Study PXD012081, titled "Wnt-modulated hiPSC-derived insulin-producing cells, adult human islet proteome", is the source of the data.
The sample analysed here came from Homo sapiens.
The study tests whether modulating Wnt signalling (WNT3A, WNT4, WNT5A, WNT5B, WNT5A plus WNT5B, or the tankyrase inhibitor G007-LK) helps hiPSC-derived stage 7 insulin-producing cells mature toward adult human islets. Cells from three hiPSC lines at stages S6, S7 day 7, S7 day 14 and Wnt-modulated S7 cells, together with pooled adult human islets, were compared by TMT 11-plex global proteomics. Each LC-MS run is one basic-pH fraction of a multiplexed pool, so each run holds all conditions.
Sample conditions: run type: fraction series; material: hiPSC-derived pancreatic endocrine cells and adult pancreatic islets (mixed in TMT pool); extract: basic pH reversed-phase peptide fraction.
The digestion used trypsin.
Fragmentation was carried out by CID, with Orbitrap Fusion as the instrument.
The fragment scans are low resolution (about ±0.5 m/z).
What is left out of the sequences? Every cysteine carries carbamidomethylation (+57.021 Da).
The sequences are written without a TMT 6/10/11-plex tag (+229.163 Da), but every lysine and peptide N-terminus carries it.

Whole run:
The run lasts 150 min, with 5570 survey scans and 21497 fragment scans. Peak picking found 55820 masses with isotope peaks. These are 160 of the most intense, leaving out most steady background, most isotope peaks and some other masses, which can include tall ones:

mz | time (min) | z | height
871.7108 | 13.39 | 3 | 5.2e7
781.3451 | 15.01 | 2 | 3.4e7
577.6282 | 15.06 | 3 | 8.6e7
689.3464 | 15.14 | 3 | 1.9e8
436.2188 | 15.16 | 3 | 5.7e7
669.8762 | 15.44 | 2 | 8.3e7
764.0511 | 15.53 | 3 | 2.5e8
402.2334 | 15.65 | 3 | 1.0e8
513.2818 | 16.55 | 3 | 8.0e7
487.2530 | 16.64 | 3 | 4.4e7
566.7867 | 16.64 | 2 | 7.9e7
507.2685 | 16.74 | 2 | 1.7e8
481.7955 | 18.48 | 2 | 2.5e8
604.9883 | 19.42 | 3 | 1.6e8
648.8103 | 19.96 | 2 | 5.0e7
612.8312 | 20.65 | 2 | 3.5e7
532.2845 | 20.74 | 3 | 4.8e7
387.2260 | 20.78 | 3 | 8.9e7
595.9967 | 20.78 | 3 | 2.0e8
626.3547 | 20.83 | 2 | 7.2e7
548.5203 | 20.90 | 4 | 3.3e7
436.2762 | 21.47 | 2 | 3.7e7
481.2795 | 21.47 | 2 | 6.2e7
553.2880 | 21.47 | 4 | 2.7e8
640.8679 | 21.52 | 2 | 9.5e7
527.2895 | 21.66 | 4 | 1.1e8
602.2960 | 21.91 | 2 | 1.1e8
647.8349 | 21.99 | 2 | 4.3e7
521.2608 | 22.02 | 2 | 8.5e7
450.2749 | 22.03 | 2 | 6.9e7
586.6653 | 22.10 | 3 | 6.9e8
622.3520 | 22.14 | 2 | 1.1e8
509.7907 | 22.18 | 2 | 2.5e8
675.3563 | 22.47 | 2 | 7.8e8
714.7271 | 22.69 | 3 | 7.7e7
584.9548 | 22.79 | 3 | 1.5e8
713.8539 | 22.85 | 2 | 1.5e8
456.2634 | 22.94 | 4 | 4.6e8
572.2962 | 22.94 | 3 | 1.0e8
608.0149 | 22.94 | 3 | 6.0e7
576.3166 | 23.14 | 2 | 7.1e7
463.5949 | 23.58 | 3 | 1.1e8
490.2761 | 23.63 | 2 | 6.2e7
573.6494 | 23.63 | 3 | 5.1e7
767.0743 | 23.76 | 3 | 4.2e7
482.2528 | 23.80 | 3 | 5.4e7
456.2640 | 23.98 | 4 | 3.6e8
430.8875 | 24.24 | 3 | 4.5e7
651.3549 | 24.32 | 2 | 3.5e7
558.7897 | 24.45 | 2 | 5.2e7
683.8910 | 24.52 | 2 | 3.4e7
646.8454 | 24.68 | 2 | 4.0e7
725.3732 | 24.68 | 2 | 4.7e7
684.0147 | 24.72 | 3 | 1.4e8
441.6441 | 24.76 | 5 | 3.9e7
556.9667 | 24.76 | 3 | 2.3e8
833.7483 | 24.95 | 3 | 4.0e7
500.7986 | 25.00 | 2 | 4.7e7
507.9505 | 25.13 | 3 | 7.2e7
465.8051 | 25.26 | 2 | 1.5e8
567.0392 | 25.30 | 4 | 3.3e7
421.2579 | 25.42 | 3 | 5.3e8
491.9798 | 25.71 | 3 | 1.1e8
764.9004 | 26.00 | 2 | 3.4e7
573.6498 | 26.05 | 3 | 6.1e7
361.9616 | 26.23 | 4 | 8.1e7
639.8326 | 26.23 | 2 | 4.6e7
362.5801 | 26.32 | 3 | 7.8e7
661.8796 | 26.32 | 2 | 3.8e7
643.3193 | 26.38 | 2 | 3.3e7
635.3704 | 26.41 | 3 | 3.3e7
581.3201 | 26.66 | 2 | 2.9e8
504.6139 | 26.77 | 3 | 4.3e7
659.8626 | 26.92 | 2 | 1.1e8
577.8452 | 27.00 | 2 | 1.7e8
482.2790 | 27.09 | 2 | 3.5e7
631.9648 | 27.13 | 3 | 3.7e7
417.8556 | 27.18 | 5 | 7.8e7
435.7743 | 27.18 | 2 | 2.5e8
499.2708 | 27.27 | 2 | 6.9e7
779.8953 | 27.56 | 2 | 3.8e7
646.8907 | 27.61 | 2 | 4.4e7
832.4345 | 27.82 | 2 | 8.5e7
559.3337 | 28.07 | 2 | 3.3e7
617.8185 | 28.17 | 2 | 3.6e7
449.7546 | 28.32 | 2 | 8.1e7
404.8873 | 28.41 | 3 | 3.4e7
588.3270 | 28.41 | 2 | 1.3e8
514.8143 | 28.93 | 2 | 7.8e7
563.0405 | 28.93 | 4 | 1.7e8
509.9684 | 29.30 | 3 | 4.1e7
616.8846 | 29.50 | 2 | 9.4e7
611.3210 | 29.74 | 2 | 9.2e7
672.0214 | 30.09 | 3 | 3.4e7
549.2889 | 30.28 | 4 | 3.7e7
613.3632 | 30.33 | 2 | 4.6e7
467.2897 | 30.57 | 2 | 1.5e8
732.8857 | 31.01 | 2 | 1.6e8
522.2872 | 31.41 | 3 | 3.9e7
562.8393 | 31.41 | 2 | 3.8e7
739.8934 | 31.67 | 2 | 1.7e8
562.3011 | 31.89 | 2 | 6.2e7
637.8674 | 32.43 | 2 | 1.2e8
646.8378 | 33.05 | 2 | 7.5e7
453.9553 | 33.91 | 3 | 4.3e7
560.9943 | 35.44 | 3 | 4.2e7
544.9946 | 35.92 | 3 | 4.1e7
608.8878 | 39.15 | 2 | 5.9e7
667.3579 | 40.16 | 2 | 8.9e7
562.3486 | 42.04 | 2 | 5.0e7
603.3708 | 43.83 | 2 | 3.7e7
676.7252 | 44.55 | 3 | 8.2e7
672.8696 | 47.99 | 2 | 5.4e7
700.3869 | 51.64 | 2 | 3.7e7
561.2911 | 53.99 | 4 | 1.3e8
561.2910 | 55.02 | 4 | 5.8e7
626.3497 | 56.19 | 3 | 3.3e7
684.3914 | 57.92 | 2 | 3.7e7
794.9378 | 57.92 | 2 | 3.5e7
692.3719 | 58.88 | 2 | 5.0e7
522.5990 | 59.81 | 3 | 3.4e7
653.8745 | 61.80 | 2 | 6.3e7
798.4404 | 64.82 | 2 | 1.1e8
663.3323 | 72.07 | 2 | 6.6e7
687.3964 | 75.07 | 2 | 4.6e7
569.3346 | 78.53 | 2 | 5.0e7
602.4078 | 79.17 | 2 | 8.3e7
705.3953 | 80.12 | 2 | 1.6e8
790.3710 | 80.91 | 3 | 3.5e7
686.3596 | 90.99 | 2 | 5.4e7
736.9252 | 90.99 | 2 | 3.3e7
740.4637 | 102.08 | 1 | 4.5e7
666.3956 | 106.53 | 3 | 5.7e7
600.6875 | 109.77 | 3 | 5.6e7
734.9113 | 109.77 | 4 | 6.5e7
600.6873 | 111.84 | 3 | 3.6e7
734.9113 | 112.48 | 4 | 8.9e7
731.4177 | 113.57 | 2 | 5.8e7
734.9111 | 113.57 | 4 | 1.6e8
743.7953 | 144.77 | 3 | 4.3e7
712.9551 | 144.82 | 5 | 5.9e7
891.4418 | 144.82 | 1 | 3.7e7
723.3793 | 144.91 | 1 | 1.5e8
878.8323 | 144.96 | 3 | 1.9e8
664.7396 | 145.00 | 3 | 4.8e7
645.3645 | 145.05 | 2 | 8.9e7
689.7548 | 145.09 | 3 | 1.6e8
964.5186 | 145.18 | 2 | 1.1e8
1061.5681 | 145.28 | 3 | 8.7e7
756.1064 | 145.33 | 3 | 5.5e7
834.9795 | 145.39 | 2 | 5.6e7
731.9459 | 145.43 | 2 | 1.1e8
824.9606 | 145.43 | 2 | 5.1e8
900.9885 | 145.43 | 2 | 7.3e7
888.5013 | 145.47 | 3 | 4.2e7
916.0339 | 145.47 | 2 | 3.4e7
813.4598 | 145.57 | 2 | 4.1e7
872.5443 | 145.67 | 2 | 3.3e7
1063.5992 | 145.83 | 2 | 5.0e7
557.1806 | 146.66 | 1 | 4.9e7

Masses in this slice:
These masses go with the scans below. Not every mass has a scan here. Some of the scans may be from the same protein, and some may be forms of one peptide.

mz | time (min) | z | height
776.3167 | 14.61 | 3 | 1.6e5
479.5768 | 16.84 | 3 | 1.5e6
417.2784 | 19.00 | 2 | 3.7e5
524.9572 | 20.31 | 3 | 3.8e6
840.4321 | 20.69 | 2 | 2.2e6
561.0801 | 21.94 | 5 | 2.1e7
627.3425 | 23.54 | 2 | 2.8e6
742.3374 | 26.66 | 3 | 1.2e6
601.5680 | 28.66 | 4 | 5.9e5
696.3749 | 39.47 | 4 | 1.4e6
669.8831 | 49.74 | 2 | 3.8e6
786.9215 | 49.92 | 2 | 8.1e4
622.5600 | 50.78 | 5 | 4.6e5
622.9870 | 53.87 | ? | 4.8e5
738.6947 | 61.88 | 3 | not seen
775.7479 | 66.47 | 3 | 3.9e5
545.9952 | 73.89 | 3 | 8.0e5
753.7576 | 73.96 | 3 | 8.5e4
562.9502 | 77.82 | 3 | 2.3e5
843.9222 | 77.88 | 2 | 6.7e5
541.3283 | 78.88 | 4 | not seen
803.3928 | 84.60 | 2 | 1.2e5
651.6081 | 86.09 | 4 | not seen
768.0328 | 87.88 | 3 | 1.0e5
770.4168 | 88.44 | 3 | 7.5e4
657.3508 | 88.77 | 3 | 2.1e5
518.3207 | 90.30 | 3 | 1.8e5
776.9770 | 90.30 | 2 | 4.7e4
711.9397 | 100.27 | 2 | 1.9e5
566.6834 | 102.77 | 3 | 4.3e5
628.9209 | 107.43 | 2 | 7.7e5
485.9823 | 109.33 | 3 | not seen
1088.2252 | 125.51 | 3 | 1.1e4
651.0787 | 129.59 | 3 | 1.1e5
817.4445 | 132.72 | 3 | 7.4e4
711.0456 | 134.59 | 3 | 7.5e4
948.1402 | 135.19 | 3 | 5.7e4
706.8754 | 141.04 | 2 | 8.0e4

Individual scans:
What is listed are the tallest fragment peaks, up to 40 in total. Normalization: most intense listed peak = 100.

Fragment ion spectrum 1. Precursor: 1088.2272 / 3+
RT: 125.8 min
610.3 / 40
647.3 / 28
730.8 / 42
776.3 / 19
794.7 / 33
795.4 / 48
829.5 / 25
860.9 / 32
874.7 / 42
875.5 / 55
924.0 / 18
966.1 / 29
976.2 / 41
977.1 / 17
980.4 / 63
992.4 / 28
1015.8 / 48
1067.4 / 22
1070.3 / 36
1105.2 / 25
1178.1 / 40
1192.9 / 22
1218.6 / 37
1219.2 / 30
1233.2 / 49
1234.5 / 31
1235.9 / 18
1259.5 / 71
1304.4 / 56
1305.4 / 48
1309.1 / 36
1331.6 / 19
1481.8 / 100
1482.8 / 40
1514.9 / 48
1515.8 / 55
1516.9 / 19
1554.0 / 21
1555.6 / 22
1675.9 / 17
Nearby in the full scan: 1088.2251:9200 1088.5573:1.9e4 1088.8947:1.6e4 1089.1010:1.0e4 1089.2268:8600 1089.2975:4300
Labelled peaks: 647.3 = y5+, 776.3 = y6+, 976.2 = y8+, 1105.2 = y9+, 1233.2 = y10+, 1304.4 = y11+, 966.1 = y16++, 1481.8 = y25++, 992.4 = b7+, 1218.6 = b9+, 610.3 = b9++, 1331.6 = b10+, 730.8 = b11++, 794.7 = b12++, 874.7 = b13++, 924.0 = b14++, 980.4 = b15++, 1015.8 = b16++, 1309.1 = b21++, 977.1 = y8+ 13C, 1305.4 = y11+ 13C
Putative peptide: APLRPEVPEIQECPIAQESLESQEQR (confident, 99%)
From: Gem-associated protein 7 (GEMIN7, Q9H840)

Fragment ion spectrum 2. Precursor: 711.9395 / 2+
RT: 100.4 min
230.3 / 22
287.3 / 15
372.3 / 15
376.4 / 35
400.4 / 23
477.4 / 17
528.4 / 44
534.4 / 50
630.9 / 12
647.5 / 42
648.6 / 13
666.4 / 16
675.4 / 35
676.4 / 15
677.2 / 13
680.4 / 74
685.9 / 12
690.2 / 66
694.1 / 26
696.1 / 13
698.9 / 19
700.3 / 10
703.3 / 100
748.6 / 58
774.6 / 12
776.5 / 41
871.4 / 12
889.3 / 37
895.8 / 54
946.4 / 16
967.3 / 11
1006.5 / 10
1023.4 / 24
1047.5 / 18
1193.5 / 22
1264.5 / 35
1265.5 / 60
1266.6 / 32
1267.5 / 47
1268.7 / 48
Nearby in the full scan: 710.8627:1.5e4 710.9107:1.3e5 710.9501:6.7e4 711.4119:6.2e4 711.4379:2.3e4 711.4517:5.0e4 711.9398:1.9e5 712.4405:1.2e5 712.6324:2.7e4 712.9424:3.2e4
Labelled peaks: 376.4 = y1+, 477.4 = y2+, 534.4 = y3+, 647.5 = y4+, 748.6 = y5+, 287.3 = b1+, 400.4 = b2+, 528.4 = b3+, 675.4 = b4+, 776.5 = b5+, 372.3 = a2+, 703.3 = precursor-H2O++, 648.6 = y4+ 13C, 676.4 = b4+ 13C
Putative peptide: GLQFTLGTK (confident, 99%)
From: UDP-glucose:glycoprotein glucosyltransferase 2 (UGGT2, Q9NYU1)

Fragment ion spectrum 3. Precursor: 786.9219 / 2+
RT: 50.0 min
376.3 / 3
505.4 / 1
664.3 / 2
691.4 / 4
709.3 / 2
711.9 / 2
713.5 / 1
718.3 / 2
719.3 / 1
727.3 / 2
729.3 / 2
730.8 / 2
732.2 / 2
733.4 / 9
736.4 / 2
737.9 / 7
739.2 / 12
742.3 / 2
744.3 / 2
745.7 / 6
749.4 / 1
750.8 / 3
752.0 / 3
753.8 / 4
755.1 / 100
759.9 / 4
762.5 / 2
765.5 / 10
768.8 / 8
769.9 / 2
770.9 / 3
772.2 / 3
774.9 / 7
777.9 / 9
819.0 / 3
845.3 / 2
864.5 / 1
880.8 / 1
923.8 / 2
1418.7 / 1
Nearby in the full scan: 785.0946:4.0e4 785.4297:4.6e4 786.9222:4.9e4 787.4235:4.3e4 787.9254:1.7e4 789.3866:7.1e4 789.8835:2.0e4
Labelled peaks: 376.3 = y1+, 505.4 = y2+, 664.3 = b4+, 864.5 = b6+, 691.4 = y4-H2O+, 777.9 = precursor-H2O++
Putative peptide: AFSEISGM[Oxidation]EK (fairly confident, 90%)
From: Kinesin-like protein KIF15 (KIF15, Q9NS87)

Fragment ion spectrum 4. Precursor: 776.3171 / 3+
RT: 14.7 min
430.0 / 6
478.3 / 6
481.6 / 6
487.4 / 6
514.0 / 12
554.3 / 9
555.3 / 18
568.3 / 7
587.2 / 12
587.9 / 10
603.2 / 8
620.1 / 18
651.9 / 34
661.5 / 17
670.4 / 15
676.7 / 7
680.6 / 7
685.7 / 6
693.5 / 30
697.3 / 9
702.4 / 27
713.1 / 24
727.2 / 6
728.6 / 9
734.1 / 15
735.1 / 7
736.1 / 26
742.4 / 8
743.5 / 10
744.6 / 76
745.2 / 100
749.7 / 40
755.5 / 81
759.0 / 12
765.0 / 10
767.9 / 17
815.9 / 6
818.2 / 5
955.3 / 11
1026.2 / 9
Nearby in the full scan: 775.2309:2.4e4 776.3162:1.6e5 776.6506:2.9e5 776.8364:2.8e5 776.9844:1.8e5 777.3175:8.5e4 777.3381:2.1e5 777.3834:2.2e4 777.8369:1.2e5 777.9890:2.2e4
Labelled peaks: 713.1 = y6+, 743.5 = b5+, 430.0 = b6++, 568.3 = b9++, 734.1 = b12++, 587.9 = y10-H2O++
Putative peptide: GGHM[Oxidation]DDGGYSMNFNM[Dioxidation]SSSR (doubtful, 20%) / GGHMDDGGYSM[Oxidation]NFNM[Dioxidation]SSSR (doubtful, 15%)
From: RNA binding motif protein, X-linked-like-1 (RBMXL1, Q96E39) (or a close relative), if the peptide is right

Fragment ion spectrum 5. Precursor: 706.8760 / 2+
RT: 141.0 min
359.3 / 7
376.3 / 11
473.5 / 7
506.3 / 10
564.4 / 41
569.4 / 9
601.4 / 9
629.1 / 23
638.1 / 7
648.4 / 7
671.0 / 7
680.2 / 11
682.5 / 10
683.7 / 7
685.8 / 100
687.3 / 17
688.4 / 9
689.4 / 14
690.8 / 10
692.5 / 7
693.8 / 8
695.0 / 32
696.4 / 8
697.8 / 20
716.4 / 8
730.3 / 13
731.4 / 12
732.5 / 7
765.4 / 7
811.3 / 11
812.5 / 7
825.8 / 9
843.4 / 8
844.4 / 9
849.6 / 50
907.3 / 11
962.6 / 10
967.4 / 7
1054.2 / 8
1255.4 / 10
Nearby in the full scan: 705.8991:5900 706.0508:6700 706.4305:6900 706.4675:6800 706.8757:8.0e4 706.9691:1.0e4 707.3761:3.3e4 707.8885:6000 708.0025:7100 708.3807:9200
Labelled peaks: 564.4 = y4+, 907.3 = y7+, 359.3 = b1+, 506.3 = b2+, 849.6 = b5+, 962.6 = b6+, 716.4 = b4-H2O+, 697.8 = precursor-H2O++
Putative peptide: EFPMDLYIR (fairly confident, 90%)
From: Armadillo-like helical domain-containing protein 3 (ARMH3, Q5T2E6)

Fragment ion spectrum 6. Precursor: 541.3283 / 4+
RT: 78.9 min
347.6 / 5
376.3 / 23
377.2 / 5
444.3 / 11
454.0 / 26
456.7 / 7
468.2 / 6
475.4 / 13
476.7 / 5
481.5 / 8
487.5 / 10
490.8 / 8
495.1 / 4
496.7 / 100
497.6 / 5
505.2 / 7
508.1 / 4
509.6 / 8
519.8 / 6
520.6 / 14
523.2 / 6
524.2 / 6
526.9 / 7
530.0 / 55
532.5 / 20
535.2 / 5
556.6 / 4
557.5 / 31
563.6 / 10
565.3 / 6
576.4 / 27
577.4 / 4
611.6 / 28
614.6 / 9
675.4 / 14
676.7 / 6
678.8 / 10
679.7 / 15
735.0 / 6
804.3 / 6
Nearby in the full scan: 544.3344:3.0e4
Labelled peaks: 376.3 = y1+, 475.4 = y2+, 576.4 = y3+, 675.4 = y4+, 611.6 = b6++, 679.7 = b7++, 454.0 = b7+++, 496.7 = b8+++, 563.6 = b10+++, 530.0 = b5++ or b9+++, 377.2 = y1+ 13C, 577.4 = y3+ 13C
Putative peptide: KNIFPYHEVTVK (confident, 99%)
From: Glycogen debranching enzyme (AGL, P35573)

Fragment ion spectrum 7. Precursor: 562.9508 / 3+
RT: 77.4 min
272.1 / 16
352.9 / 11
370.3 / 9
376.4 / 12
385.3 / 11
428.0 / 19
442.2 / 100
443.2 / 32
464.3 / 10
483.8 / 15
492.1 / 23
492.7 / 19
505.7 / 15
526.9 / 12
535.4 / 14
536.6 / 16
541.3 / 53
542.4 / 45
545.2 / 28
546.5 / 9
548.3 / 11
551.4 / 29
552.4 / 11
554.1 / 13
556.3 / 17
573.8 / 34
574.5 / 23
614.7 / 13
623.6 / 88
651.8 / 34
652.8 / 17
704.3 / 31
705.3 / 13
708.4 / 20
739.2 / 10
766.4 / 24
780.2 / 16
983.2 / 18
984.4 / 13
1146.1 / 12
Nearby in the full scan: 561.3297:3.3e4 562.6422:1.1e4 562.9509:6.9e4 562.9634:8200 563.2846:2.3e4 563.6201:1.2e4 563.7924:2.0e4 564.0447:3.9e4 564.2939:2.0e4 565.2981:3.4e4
Labelled peaks: 272.1 = y2+, 385.3 = y3+, 442.2 = y4+, 541.3 = y5+, 704.3 = y6+, 352.9 = y6++, 548.3 = y9++, 739.2 = b4+, 983.2 = b6+, 492.1 = b6++, 573.8 = b7++, 623.6 = b8++, 651.8 = b9++, 708.4 = b10++, 443.2 = y4+ 13C, 705.3 = y6+ 13C, 984.4 = b6+ 13C
Putative peptide: TFNM[Oxidation]DEYVGLPR (confident, 99%)
From: Glucosamine-6-phosphate deaminase 1 (GNPDA1, P46926) (or a close relative)

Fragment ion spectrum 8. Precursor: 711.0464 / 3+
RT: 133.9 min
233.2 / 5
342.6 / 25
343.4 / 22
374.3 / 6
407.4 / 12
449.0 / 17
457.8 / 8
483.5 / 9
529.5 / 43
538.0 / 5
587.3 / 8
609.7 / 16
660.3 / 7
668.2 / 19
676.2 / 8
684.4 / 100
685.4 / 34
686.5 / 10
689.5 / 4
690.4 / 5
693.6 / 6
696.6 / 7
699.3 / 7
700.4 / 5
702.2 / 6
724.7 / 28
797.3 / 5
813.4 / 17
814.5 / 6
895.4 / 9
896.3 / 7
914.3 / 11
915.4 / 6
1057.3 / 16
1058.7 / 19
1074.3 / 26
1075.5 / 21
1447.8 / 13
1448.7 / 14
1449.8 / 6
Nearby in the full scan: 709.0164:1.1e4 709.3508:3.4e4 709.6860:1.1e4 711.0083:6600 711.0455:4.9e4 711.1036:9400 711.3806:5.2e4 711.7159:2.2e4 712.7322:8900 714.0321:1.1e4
Labelled peaks: 587.3 = y5+, 684.4 = y6+, 342.6 = y6++, 797.3 = y7+, 1057.3 = y9+, 529.5 = y9++, 609.7 = y10++, 660.3 = y11++, 813.4 = b6+, 407.4 = b6++, 914.3 = b7+, 457.8 = b7++, 1074.3 = b8+, 538.0 = b8++, 668.2 = b10++, 1447.8 = b11+, 724.7 = b11++, 895.4 = b14++, 685.4 = y6+ 13C, 814.5 = b6+ 13C, 915.4 = b7+ 13C, 1448.7 = b11+ 13C
Putative peptide: VAEGQVTCPYLPPFPAR (confident, 99%)
From: Large ribosomal subunit protein mL38 (MRPL38, Q96DV4)

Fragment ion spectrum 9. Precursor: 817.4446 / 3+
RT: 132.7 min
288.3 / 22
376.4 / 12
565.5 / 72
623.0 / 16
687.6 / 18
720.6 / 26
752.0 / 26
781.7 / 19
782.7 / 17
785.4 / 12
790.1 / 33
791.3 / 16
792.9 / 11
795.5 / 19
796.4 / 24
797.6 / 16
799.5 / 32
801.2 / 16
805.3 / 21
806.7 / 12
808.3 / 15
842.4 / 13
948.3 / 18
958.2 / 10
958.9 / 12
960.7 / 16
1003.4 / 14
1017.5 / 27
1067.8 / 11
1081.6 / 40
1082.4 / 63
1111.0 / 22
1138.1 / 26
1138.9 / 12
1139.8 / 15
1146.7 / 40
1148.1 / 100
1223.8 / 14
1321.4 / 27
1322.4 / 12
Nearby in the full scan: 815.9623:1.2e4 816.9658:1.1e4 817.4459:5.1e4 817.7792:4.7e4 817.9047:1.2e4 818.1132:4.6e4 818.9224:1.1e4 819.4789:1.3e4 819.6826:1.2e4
Labelled peaks: 288.3 = y2+, 565.5 = y7++, 623.0 = y8++, 687.6 = y9++, 752.0 = y10++, 1003.4 = y14++, 1067.8 = y15++, 720.6 = b4+, 948.3 = b6+, 1321.4 = b9+, 1017.5 = b13++, 1082.4 = b14++, 1322.4 = b9+ 13C
Putative peptide: SQFQVEEEDIEKLEIR (confident, 99%)
From: Ras GTPase-activating protein 2 (RASA2, Q15283)

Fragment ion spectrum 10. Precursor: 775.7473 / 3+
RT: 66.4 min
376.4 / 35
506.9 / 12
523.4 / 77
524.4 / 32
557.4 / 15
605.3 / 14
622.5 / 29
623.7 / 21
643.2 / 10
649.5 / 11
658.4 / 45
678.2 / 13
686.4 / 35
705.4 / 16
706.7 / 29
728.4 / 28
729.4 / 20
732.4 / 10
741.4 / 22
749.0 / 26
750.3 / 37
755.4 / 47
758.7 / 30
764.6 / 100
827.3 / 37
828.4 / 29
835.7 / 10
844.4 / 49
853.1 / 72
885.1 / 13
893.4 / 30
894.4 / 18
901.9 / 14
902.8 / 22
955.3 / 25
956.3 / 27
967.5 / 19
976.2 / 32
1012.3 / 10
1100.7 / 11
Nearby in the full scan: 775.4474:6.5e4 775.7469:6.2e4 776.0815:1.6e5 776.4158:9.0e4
Labelled peaks: 376.4 = y1+, 523.4 = y2+, 622.5 = y3+, 750.3 = y11++, 728.4 = b5+, 827.3 = b6+, 901.9 = b15++, 524.4 = y2+ 13C
Putative peptide: VNGEVVQSGNTNQM[Oxidation]VFK (fairly confident, 90%)
From: Oxaloacetate tautomerase FAHD2A, mitochondrial (FAHD2A, Q96GK7)

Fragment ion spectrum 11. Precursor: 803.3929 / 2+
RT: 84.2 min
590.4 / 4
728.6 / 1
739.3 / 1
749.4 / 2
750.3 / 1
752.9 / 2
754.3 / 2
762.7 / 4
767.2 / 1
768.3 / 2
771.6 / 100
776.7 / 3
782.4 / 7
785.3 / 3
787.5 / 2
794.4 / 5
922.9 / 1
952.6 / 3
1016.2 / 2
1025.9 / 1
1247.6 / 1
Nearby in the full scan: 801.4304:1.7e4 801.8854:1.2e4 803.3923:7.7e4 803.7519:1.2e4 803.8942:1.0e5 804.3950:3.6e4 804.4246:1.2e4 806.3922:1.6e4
Labelled peaks: 782.4 = y6+, 590.4 = b4+, 1247.6 = b9+, 794.4 = precursor-H2O++
Putative peptide: TGSDFSM[Oxidation]FEALR (fairly confident, 90%)
From: Pericentriolar material 1 protein (PCM1, Q15154)

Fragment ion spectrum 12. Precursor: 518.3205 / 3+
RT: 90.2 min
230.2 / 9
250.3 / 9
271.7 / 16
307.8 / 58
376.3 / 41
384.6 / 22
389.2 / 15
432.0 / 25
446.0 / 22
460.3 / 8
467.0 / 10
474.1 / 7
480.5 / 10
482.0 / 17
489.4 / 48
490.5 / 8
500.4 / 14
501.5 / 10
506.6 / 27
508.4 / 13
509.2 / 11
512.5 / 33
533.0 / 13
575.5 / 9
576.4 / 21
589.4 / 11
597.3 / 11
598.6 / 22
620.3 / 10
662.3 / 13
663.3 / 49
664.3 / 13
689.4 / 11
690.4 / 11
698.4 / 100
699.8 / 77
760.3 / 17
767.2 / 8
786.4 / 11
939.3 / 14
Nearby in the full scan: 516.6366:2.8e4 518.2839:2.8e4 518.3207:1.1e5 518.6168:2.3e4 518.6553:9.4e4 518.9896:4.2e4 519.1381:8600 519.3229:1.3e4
Labelled peaks: 376.3 = y1+, 576.4 = y3+, 663.3 = y4+, 250.3 = b2++, 307.8 = b3++, 446.0 = b5++, 533.0 = b7++, 589.4 = b8++, 480.5 = b6-H2O++, 389.2 = b4++ or y5++, 489.4 = y2+ or b6++, 512.5 = precursor-H2O+++, 664.3 = y4+ 13C
Putative peptide: LRDYISSLK (confident, 99%)
From: Ras-specific guanine nucleotide-releasing factor RalGPS2 (RALGPS2, Q86X27)

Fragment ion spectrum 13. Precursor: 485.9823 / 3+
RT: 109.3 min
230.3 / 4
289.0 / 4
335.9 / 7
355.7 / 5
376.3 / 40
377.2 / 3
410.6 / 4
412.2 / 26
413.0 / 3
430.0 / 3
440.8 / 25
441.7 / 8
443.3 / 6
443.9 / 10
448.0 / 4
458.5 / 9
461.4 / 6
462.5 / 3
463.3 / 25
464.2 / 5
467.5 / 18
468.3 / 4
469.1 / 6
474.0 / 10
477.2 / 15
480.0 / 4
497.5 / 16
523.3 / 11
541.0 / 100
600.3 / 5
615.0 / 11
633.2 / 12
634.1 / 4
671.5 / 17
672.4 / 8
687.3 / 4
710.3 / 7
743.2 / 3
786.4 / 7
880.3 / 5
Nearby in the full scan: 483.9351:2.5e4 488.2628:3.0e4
Labelled peaks: 376.3 = y1+, 463.3 = y2+, 633.2 = y4+, 458.5 = y7++, 710.3 = b6+, 355.7 = b6++, 412.2 = b7++, 880.3 = b8+, 440.8 = b8++, 497.5 = b9++, 541.0 = b10++, 480.0 = precursor-H2O+++, 377.2 = y1+ 13C, 464.2 = y2+ 13C, 634.1 = y4+ 13C
Putative peptide: GPGVGLLGISK (confident, 99%)
From: Acyl-coenzyme A thioesterase 1 (ACOT1, Q86TX2) (or a close relative)

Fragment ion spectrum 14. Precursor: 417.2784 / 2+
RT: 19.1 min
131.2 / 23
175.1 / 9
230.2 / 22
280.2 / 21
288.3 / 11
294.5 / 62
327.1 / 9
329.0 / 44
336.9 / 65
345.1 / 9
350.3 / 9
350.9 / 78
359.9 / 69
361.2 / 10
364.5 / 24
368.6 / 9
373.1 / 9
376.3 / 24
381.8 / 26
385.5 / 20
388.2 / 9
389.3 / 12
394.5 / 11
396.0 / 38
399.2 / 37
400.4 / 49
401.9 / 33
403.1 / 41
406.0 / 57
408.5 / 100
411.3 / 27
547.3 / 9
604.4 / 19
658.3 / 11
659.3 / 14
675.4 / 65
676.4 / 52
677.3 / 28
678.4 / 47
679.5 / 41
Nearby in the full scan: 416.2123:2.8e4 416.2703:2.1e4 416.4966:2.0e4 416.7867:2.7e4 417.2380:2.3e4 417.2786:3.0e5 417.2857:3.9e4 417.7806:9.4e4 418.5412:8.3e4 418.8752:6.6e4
Labelled peaks: no ion series assigned
Putative peptide: unknown

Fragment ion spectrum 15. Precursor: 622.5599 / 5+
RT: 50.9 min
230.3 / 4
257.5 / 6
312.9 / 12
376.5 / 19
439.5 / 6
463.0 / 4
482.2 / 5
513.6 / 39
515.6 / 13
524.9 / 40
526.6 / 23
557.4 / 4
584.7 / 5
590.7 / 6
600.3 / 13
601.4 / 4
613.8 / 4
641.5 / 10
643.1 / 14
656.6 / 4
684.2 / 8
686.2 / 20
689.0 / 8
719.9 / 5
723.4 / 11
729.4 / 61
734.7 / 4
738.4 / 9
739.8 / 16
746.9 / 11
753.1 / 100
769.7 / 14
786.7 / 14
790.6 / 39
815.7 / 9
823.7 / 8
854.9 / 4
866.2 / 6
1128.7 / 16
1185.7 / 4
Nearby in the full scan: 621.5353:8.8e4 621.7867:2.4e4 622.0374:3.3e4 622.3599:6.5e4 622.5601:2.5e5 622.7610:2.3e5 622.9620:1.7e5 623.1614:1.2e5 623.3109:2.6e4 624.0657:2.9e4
Labelled peaks: 376.5 = y1+, 513.6 = y2+, 257.5 = y2++, 641.5 = y3+, 463.0 = y6++, 656.6 = y9++, 769.7 = y11++, 786.7 = b7++, 600.3 = b9+++, 686.2 = b11+++, 729.4 = b12+++, 1128.7 = b13++, 753.1 = b13+++, 1185.7 = b14++, 790.6 = b14+++, 823.7 = b15+++
Putative peptide: LKKEEQQPEEEEALVQHK (confident, 99%)
From: WD repeat-containing protein 91 (WDR91, A4D1P6)

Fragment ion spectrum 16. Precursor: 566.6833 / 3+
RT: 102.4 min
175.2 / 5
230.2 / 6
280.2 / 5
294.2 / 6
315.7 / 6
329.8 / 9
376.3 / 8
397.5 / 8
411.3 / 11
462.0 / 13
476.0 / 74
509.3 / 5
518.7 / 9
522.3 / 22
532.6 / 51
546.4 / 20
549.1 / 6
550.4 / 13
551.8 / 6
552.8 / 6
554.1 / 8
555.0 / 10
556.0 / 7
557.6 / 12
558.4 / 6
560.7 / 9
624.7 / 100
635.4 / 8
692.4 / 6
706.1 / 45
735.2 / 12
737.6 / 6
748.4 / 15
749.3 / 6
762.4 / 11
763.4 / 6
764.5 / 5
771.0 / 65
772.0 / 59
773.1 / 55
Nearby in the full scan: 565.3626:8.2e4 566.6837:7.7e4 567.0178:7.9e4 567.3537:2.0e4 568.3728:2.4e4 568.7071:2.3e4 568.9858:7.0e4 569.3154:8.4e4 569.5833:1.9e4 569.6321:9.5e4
Labelled peaks: 175.2 = y1+, 635.4 = y5+, 748.4 = y6+, 294.2 = b1++, 329.8 = b2++, 411.3 = b3++, 476.0 = b4++, 532.6 = b5++, 624.7 = b7++, 706.1 = b8++, 762.4 = b9++, 546.4 = y4-H2O+, 560.7 = precursor-H2O+++, 749.3 = y6+ 13C
Putative peptide: KAYELALYLR (confident, 99%)
From: a variant or close relative of Profilin-2 (PFN2, P35080)

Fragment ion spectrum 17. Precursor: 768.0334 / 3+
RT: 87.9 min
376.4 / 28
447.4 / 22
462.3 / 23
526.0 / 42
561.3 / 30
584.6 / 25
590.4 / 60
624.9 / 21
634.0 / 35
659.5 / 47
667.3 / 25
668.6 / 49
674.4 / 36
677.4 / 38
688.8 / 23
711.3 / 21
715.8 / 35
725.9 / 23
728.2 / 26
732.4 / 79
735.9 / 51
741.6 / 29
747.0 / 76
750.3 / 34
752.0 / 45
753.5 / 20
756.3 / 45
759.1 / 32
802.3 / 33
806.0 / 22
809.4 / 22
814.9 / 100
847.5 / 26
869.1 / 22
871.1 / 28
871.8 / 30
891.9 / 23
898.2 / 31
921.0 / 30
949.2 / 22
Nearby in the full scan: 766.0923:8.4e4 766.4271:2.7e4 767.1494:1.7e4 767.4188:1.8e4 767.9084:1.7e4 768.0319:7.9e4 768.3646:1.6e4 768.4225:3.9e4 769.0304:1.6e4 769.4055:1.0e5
Labelled peaks: 462.3 = y4+, 561.3 = y5+, 674.4 = y6+, 802.3 = y7+, 526.0 = b6++, 590.4 = b7++, 634.0 = b8++, 814.9 = b11++, 871.8 = b12++, 921.0 = b13++, 624.9 = b8-H2O++, 806.0 = b11-H2O++, 677.4 = b3+ or b9++
Putative peptide: YFHEEDESSFQLVDTAR (confident, 99%)
From: Eukaryotic translation initiation factor 3 subunit D (EIF3D, O15371)

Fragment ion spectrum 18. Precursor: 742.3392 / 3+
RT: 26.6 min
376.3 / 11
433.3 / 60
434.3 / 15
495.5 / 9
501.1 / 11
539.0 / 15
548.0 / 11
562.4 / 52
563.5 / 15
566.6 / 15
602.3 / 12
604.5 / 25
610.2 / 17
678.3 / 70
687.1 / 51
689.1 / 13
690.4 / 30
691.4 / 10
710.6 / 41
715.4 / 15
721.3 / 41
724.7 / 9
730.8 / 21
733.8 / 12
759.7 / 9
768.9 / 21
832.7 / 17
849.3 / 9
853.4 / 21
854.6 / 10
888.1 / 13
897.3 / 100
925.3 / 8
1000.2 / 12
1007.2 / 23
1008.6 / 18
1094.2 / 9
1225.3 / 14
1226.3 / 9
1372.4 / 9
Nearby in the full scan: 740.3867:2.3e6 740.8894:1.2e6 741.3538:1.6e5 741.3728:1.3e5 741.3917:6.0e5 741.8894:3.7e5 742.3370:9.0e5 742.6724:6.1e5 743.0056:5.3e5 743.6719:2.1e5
Labelled peaks: 376.3 = y1+, 433.3 = y2+, 562.4 = y3+, 690.4 = y4+, 853.4 = y5+, 1000.2 = y6+, 610.2 = y8++, 768.9 = y11++, 602.3 = b4+, 849.3 = b6+, 1007.2 = b8+, 1094.2 = b9+, 548.0 = b9++, 1225.3 = b10+, 1372.4 = b11+, 687.1 = b11++, 832.7 = b13++, 897.3 = b14++, 925.3 = b15++, 678.3 = b11-H2O++ or b11-NH3++, 689.1 = b5+ or y10++, 434.3 = y2+ 13C, 563.5 = y3+ 13C, 691.4 = y4+ 13C, 1226.3 = b10+ 13C
Putative peptide: ADGESCSASMM[Oxidation]YQEGK (fairly confident, 90%) / ADGESCSASM[Oxidation]MYQEGK (doubtful, 10%)
From: Antithrombin-III (SERPINC1, P01008)

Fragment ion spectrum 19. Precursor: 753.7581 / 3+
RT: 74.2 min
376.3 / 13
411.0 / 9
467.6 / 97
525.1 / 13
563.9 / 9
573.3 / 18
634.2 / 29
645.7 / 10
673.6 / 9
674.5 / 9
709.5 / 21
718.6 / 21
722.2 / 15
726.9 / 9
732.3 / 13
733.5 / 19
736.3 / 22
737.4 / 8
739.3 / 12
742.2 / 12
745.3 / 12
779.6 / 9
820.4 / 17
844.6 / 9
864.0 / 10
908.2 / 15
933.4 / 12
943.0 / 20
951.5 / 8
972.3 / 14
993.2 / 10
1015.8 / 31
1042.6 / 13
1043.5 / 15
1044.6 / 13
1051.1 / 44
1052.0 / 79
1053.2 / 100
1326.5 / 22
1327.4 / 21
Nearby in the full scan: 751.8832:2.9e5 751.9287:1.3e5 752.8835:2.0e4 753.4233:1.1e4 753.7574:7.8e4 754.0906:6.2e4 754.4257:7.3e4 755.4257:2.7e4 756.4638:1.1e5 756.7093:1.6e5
Labelled peaks: 376.3 = y1+, 733.5 = y2+, 820.4 = y3+, 411.0 = y3++, 467.6 = y4++, 634.2 = y7++, 908.2 = y12++, 972.3 = y13++, 573.3 = b4+, 736.3 = b5+, 1326.5 = b10+, 933.4 = y4+ or b13-H2O++, 737.4 = b5+ 13C, 1327.4 = b10+ 13C
Putative peptide: SQGAYQEAFDISKK (confident, 99%)
From: 14-3-3 protein theta (YWHAQ, P27348)

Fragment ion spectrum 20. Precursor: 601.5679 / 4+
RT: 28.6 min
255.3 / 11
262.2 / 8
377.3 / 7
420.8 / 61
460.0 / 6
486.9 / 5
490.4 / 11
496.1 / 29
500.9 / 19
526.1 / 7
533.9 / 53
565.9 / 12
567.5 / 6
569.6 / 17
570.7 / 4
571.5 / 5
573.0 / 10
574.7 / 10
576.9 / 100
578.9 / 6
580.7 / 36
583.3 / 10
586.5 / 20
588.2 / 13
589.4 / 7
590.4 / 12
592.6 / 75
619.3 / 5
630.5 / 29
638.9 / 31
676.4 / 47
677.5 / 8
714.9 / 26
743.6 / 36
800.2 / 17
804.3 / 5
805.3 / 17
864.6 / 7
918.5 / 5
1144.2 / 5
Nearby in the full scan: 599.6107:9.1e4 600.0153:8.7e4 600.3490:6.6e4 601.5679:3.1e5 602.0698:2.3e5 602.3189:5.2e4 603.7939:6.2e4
Labelled peaks: 262.2 = y2+, 377.3 = y3+, 490.4 = y4+, 619.3 = y5+, 676.4 = y6+, 805.3 = y7+, 918.5 = y8+, 460.0 = y8++, 496.1 = b10+++, 800.2 = b11++, 533.9 = b11+++, 864.6 = b12++, 576.9 = b12+++, 638.9 = b14+++, 714.9 = b16+++, 573.0 = y10++ or b7++, 630.5 = y11++ or b8++, 743.6 = b2+ or b10++, 677.5 = y6+ 13C
Putative peptide: RKGEGGTDPELEGELDSR (confident, 99%)
From: Anaphase-promoting complex subunit 2 (ANAPC2, Q9UJX6)

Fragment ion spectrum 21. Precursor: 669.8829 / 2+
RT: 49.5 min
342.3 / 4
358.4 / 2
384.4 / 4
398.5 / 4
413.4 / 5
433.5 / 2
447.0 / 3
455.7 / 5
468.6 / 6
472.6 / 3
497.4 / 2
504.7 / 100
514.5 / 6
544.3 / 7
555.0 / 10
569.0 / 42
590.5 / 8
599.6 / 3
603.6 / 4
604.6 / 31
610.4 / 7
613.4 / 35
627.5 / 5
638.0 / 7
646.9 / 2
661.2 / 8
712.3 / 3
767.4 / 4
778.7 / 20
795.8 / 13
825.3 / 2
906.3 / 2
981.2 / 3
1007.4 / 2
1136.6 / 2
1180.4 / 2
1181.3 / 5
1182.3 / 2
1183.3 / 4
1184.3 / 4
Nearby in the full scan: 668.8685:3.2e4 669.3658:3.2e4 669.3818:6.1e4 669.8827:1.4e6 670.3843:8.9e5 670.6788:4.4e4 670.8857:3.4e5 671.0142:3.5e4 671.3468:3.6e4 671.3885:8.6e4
Labelled peaks: 544.3 = y5+, 358.4 = b1+, 514.5 = b2+, 627.5 = b3+, 795.8 = b5+, 504.7 = b7++, 1136.6 = b8+, 569.0 = b8++, 604.6 = b9++, 497.4 = b2-NH3+, 610.4 = b3-NH3+, 778.7 = b5-NH3+, 599.6 = a3+, 661.2 = precursor-H2O++
Putative peptide: QRLPAPDEAI (confident, 99%)
From: Glycogen phosphorylase, muscle form (PYGM, P11217)

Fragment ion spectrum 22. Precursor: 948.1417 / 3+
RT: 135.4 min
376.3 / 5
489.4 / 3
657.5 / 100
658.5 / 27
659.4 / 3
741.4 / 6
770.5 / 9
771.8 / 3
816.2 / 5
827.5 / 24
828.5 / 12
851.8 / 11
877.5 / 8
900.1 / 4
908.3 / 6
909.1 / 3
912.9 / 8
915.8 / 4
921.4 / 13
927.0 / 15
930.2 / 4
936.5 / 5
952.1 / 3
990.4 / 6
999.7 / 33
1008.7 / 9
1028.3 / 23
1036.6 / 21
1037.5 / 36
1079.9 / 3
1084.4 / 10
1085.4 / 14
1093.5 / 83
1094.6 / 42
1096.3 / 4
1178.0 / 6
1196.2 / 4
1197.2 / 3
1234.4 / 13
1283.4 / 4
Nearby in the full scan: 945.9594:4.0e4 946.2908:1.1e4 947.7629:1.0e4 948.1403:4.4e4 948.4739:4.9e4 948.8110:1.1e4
Labelled peaks: 376.3 = y1+, 489.4 = y2+, 657.5 = y4+, 770.5 = y5+, 827.5 = y6+, 877.5 = b5+, 1283.4 = b9+, 851.8 = b13++, 908.3 = b14++, 952.1 = b15++, 1008.7 = b16++, 1093.5 = b18++, 741.4 = b11-H2O++, 999.7 = b16-H2O++, 1084.4 = b18-H2O++, 1234.4 = b21++ or y21-H2O++, 658.5 = y4+ 13C, 828.5 = y6+ 13C
Putative peptide: QDM[Oxidation]EQAM[Oxidation]TSSEMANSLGLPALK (tentative, 55%) / QDM[Oxidation]EQAMTSSEM[Oxidation]ANSLGLPALK (doubtful, 25%) / QDMEQAM[Oxidation]TSSEM[Oxidation]ANSLGLPALK (doubtful, 5%)
From: ADP-ribosylation factor-like protein 1 (ARL1, P40616)

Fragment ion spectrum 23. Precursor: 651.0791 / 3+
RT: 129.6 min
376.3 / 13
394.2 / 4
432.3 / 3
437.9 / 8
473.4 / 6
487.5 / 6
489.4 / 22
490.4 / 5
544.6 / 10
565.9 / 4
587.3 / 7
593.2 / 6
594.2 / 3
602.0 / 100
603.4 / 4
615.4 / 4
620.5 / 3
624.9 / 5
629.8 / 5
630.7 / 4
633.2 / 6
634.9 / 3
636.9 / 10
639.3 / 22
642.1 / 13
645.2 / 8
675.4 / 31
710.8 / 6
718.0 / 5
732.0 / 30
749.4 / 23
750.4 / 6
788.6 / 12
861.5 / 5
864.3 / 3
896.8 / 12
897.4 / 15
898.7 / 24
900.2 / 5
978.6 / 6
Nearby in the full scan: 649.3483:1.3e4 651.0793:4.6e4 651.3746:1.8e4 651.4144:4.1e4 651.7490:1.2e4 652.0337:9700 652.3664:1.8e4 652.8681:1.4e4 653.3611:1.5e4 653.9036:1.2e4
Labelled peaks: 376.3 = y1+, 489.4 = y2+, 749.4 = y4+, 978.6 = y6+, 639.3 = y9++, 437.9 = b4++, 487.5 = b5++, 544.6 = b6++, 602.0 = b7++, 675.4 = b8++, 732.0 = b9++, 788.6 = b10++, 490.4 = y2+ 13C, 750.4 = y4+ 13C
Putative peptide: SKISVNDFIIK (confident, 99%)
From: Dihydrolipoyllysine-residue acetyltransferase component of pyruvate dehydrogenase complex, mitochondrial (DLAT, P10515)

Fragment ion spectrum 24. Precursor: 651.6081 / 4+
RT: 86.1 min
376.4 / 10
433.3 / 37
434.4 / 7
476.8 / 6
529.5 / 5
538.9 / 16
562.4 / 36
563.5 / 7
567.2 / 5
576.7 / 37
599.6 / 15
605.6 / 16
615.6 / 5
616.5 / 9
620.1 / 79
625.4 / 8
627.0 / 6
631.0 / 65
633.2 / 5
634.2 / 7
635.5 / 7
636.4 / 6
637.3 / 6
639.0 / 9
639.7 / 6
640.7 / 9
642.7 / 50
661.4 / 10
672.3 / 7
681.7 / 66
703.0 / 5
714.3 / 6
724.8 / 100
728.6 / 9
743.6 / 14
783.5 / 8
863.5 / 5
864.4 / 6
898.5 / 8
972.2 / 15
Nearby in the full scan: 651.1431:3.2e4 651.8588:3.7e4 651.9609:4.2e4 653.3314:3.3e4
Labelled peaks: 376.4 = y1+, 433.3 = y2+, 562.4 = y3+, 661.4 = y4+, 714.3 = b8++, 538.9 = b9+++, 576.7 = b10+++, 972.2 = b12++, 681.7 = b13+++, 724.8 = b14+++, 898.5 = b11-H2O++, 605.6 = b11+++ or b6-H2O++, 434.4 = y2+ 13C, 563.5 = y3+ 13C
Putative peptide: M[Oxidation]EIHKNEAWLSEVEGK (confident, 98%)
From: Formin-binding protein 1-like (FNBP1L, Q5T0N5)

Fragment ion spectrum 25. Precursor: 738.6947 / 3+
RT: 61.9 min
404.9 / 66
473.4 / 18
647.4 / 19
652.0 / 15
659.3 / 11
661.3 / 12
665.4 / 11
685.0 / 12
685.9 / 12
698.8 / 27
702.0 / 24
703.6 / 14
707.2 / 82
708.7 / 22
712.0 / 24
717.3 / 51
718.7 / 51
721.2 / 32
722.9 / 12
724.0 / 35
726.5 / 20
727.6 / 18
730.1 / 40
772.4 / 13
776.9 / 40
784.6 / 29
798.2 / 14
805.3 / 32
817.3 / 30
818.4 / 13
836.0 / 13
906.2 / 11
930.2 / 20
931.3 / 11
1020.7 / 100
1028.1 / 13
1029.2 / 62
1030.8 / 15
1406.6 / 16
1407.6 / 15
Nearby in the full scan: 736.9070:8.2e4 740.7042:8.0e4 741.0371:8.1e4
Labelled peaks: 721.2 = y5+, 404.9 = y6++, 784.6 = y13++, 647.4 = b4+, 817.3 = b6+, 930.2 = b7+, 1406.6 = b11+, 703.6 = b11++, 1020.7 = b16++, 906.2 = y7-NH3+, 818.4 = b6+ 13C, 931.3 = b7+ 13C, 1407.6 = b11+ 13C
Putative peptide: SNTDAVIYVVDSCDRDR (fairly confident, 85%)
From: ADP-ribosylation factor-like protein 1 (ARL1, P40616)

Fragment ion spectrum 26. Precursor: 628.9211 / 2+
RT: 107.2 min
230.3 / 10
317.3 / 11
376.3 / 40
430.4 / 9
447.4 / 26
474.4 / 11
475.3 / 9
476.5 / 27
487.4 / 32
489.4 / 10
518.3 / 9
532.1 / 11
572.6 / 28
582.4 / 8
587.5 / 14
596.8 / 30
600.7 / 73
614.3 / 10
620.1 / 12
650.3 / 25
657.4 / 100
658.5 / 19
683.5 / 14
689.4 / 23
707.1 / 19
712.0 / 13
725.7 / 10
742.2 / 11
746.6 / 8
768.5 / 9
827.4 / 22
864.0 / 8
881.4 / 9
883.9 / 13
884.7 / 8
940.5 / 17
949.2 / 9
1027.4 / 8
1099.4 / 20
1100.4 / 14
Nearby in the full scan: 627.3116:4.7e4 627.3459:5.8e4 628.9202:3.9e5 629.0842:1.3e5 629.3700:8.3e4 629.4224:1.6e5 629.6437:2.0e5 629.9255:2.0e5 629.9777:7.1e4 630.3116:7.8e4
Labelled peaks: 376.3 = y1+, 489.4 = y2+, 657.4 = y4+, 827.4 = y6+, 940.5 = y7+, 317.3 = b1+, 430.4 = b2+, 487.4 = b3+, 600.7 = b4+, 768.5 = b6+, 582.4 = b4-H2O+, 620.1 = precursor-H2O++, 658.5 = y4+ 13C
Putative peptide: SLGLPALK (confident, 99%)
From: ADP-ribosylation factor-like protein 1 (ARL1, P40616)

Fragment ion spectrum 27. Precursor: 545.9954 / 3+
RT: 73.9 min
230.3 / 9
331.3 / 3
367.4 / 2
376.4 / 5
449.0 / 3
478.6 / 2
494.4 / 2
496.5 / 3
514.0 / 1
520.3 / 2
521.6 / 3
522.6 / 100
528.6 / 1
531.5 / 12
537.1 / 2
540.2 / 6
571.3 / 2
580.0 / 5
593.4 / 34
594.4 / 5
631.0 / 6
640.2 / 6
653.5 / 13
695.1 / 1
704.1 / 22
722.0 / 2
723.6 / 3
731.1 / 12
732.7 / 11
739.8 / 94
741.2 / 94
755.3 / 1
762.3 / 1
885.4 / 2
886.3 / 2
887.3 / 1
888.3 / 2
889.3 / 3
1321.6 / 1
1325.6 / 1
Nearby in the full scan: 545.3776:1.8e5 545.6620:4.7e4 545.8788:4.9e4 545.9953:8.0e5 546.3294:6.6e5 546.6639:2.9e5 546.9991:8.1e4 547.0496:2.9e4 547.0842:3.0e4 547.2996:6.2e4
Labelled peaks: 376.4 = y1+, 367.4 = y2++, 449.0 = y3++, 522.6 = y4++, 580.0 = y5++, 653.5 = y6++, 331.3 = b1+, 593.4 = b3+, 631.0 = b6++, 540.2 = precursor-H2O+++, 594.4 = b3+ 13C
Putative peptide: TFDFYKK (confident, 99%)
From: Large ribosomal subunit protein mL38 (MRPL38, Q96DV4)

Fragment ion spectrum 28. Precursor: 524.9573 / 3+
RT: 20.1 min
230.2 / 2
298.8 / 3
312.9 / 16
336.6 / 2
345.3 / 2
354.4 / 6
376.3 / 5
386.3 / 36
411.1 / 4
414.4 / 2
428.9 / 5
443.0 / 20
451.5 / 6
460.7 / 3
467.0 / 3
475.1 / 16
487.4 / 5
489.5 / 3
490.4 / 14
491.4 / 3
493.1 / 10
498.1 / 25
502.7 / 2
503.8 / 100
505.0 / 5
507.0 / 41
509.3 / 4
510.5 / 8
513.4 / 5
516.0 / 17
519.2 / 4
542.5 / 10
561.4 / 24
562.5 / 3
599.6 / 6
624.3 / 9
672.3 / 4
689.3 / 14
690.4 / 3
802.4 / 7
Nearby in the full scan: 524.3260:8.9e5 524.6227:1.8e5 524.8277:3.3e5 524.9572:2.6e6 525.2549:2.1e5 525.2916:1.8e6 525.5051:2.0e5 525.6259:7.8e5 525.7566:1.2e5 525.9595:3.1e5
Labelled peaks: 376.3 = y1+, 490.4 = y2+, 561.4 = y3+, 689.3 = y4+, 475.1 = y6++, 487.4 = b3+, 624.3 = b4+, 312.9 = b4++, 386.3 = b5++, 443.0 = b6++, 507.0 = b7++, 542.5 = b8++, 491.4 = y2+ 13C, 562.5 = y3+ 13C, 690.4 = y4+ 13C
Putative peptide: DAAHM[Oxidation]LQANK (confident, 99%)
From: Sperm-associated antigen 7 (SPAG7, O75391)

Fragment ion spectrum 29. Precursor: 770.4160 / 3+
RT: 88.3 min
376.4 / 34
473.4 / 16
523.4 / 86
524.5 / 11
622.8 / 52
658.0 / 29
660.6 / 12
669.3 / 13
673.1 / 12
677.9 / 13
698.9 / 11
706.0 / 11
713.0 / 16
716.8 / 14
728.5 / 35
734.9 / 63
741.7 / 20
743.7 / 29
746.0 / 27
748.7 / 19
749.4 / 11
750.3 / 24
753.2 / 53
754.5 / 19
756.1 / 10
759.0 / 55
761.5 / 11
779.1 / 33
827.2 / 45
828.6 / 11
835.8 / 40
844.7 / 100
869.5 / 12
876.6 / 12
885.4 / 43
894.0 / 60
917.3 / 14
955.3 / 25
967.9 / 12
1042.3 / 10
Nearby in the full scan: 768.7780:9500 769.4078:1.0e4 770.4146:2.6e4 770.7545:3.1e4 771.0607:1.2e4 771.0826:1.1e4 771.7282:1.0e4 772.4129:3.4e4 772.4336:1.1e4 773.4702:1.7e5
Relative to scan 10, the neutral mass is about 15.99 Da lighter. The peaks in common include scan 10's b5+, y1+, y2+ and y3+. Shifted by that mass, divided by the ion's charge: that scan's b15++ to 894.0.
Labelled peaks: 376.4 = y1+, 523.4 = y2+, 622.8 = y3+, 677.9 = y10++, 728.5 = b5+, 658.0 = b11++, 779.1 = b13++, 844.7 = b14++, 894.0 = b15++, 967.9 = b16++, 706.0 = b12-H2O++, 524.5 = y2+ 13C
Putative peptide: VNGEVVQSGNTNQMVFK (confident, 99%)
From: Oxaloacetate tautomerase FAHD2A, mitochondrial (FAHD2A, Q96GK7)

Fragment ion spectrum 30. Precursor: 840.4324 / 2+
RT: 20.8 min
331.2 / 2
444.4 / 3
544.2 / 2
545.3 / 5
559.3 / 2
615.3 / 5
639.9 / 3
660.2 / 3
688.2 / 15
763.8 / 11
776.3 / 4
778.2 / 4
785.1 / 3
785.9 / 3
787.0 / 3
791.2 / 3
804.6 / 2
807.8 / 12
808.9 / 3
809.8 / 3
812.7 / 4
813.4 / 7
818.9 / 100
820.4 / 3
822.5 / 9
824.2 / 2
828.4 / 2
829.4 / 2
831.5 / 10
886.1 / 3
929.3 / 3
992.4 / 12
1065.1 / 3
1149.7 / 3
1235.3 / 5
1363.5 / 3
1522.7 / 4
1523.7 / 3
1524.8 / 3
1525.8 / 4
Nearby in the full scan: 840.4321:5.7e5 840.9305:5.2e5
Labelled peaks: 331.2 = y3+, 615.3 = y6+, 778.2 = y7+, 992.4 = y9+, 1235.3 = y12+, 1363.5 = y13+, 559.3 = b4+, 688.2 = b5+, 660.2 = a5+, 831.5 = precursor-H2O++
Putative peptide: SQGGEP[Oxidation]TYNVAVGR (leaning, 70%)
From: Profilin-2 (PFN2, P35080), if the peptide is right

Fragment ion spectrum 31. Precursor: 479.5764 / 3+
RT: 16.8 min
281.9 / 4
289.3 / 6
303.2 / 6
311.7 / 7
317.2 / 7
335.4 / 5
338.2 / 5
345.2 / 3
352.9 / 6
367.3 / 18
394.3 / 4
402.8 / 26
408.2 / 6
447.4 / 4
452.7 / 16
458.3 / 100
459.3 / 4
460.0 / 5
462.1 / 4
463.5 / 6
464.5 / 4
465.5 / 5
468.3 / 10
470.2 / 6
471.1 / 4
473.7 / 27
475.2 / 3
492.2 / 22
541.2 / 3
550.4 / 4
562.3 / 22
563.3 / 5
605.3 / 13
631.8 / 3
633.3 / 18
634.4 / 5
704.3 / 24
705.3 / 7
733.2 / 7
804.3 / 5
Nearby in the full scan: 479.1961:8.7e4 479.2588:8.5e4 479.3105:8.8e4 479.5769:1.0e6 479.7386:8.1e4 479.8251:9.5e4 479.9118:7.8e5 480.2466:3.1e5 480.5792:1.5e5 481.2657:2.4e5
Labelled peaks: 338.2 = y2+, 475.2 = y3+, 562.3 = y4+, 633.3 = y5+, 704.3 = y6+, 345.2 = b1+, 492.2 = b2+, 605.3 = b3+, 367.3 = b4++, 804.3 = b5+, 402.8 = b5++, 550.4 = b8++, 631.8 = b9++, 458.3 = y3-NH3+, 459.3 = y3-NH3+ 13C, 563.3 = y4+ 13C, 634.4 = y5+ 13C
Putative peptide: DM[Oxidation]LQAASHYR (confident, 99%)
From: Nuclear pore complex protein Nup133 (NUP133, Q8WUM0)

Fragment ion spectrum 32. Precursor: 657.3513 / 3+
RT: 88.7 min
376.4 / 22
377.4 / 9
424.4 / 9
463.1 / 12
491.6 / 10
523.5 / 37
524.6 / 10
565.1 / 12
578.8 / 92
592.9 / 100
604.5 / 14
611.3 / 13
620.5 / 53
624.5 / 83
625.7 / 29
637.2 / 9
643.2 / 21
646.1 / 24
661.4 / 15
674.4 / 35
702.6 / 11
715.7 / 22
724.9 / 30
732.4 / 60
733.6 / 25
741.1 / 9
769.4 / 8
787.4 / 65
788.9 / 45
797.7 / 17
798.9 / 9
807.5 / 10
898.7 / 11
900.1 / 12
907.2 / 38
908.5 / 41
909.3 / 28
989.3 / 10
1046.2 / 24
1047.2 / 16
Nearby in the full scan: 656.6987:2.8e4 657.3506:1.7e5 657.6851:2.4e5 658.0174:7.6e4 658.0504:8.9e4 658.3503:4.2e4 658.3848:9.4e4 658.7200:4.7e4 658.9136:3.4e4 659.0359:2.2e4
Labelled peaks: 376.4 = y1+, 523.5 = y2+, 624.5 = y3+, 787.4 = y4+, 463.1 = y5++, 491.6 = y6++, 741.1 = y11++, 797.7 = y12++, 661.4 = b4+, 732.4 = b5+, 724.9 = b11++, 769.4 = y4-H2O+, 524.6 = y2+ 13C, 733.6 = b5+ 13C
Putative peptide: FLGNAPCGHYTFK (confident, 99%)
From: Large ribosomal subunit protein mL46 (MRPL46, Q9H2W6)

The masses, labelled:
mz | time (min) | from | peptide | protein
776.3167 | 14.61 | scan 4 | GGHM[Oxidation]DDGGYSMNFNM[Dioxidation]SSSR (only a guess) | RBMXL1 (or a close relative), if the peptide is right
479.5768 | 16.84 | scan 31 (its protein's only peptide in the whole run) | DM[Oxidation]LQAASHYR | NUP133 (rests on one peptide)
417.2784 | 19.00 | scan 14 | unknown | -
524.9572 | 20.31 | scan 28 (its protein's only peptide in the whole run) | DAAHM[Oxidation]LQANK | SPAG7 (rests on one peptide)
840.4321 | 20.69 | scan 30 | SQGGEP[Oxidation]TYNVAVGR (uncertain) | PFN2, if the peptide is right
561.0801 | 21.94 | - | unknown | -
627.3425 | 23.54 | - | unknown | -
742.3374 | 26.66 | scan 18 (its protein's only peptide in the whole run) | ADGESCSASMM[Oxidation]YQEGK (site uncertain) | SERPINC1 (rests on one peptide)
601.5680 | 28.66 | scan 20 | RKGEGGTDPELEGELDSR | ANAPC2
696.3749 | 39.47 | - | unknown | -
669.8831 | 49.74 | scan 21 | QRLPAPDEAI | PYGM
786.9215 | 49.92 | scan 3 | AFSEISGM[Oxidation]EK | KIF15
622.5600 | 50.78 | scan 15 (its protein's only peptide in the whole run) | LKKEEQQPEEEEALVQHK | WDR91 (rests on one peptide)
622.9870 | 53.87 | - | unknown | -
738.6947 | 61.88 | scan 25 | SNTDAVIYVVDSCDRDR | ARL1
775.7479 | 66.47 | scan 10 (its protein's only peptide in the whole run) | VNGEVVQSGNTNQM[Oxidation]VFK | FAHD2A (rests on one peptide)
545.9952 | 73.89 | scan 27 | TFDFYKK | MRPL38
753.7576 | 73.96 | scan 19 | SQGAYQEAFDISKK | YWHAQ
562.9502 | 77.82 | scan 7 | TFNM[Oxidation]DEYVGLPR | GNPDA1 (or a close relative)
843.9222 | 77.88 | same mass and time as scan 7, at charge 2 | TFNM[Oxidation]DEYVGLPR | GNPDA1 (or a close relative)
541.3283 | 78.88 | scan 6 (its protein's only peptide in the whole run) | KNIFPYHEVTVK | AGL (rests on one peptide)
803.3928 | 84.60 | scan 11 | TGSDFSM[Oxidation]FEALR | PCM1
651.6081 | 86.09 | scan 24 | M[Oxidation]EIHKNEAWLSEVEGK | FNBP1L
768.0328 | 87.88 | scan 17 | YFHEEDESSFQLVDTAR | EIF3D
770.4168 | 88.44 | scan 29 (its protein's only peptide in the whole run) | VNGEVVQSGNTNQMVFK | FAHD2A (rests on one peptide)
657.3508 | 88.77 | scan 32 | FLGNAPCGHYTFK | MRPL46
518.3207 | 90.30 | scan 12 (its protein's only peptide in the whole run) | LRDYISSLK | RALGPS2 (rests on one peptide)
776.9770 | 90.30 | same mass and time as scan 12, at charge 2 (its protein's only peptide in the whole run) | LRDYISSLK | RALGPS2 (rests on one peptide)
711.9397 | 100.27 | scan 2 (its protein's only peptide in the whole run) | GLQFTLGTK | UGGT2 (rests on one peptide)
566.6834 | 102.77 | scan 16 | KAYELALYLR | a variant or close relative of PFN2
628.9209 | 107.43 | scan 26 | SLGLPALK | ARL1
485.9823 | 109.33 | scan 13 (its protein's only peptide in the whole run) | GPGVGLLGISK | ACOT1 (or a close relative) (rests on one peptide)
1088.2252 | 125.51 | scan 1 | APLRPEVPEIQECPIAQESLESQEQR | GEMIN7
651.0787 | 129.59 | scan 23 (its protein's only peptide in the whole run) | SKISVNDFIIK | DLAT (rests on one peptide)
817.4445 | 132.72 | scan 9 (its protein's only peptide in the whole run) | SQFQVEEEDIEKLEIR | RASA2 (rests on one peptide)
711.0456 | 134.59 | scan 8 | VAEGQVTCPYLPPFPAR | MRPL38
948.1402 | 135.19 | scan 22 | QDM[Oxidation]EQAM[Oxidation]TSSEMANSLGLPALK (site uncertain) | ARL1
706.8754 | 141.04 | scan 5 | EFPMDLYIR | ARMH3

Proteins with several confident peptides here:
- Scans 8 and 27: 2 peptides of Large ribosomal subunit protein mL38 (MRPL38, Q96DV4). These scans cover residues 245-261 and 300-306 of its 380 residues.
- Scans 22, 25 and 26: 3 peptides of ADP-ribosylation factor-like protein 1 (ARL1, P40616). These scans cover residues 83-99 and 128-149 of its 181 residues.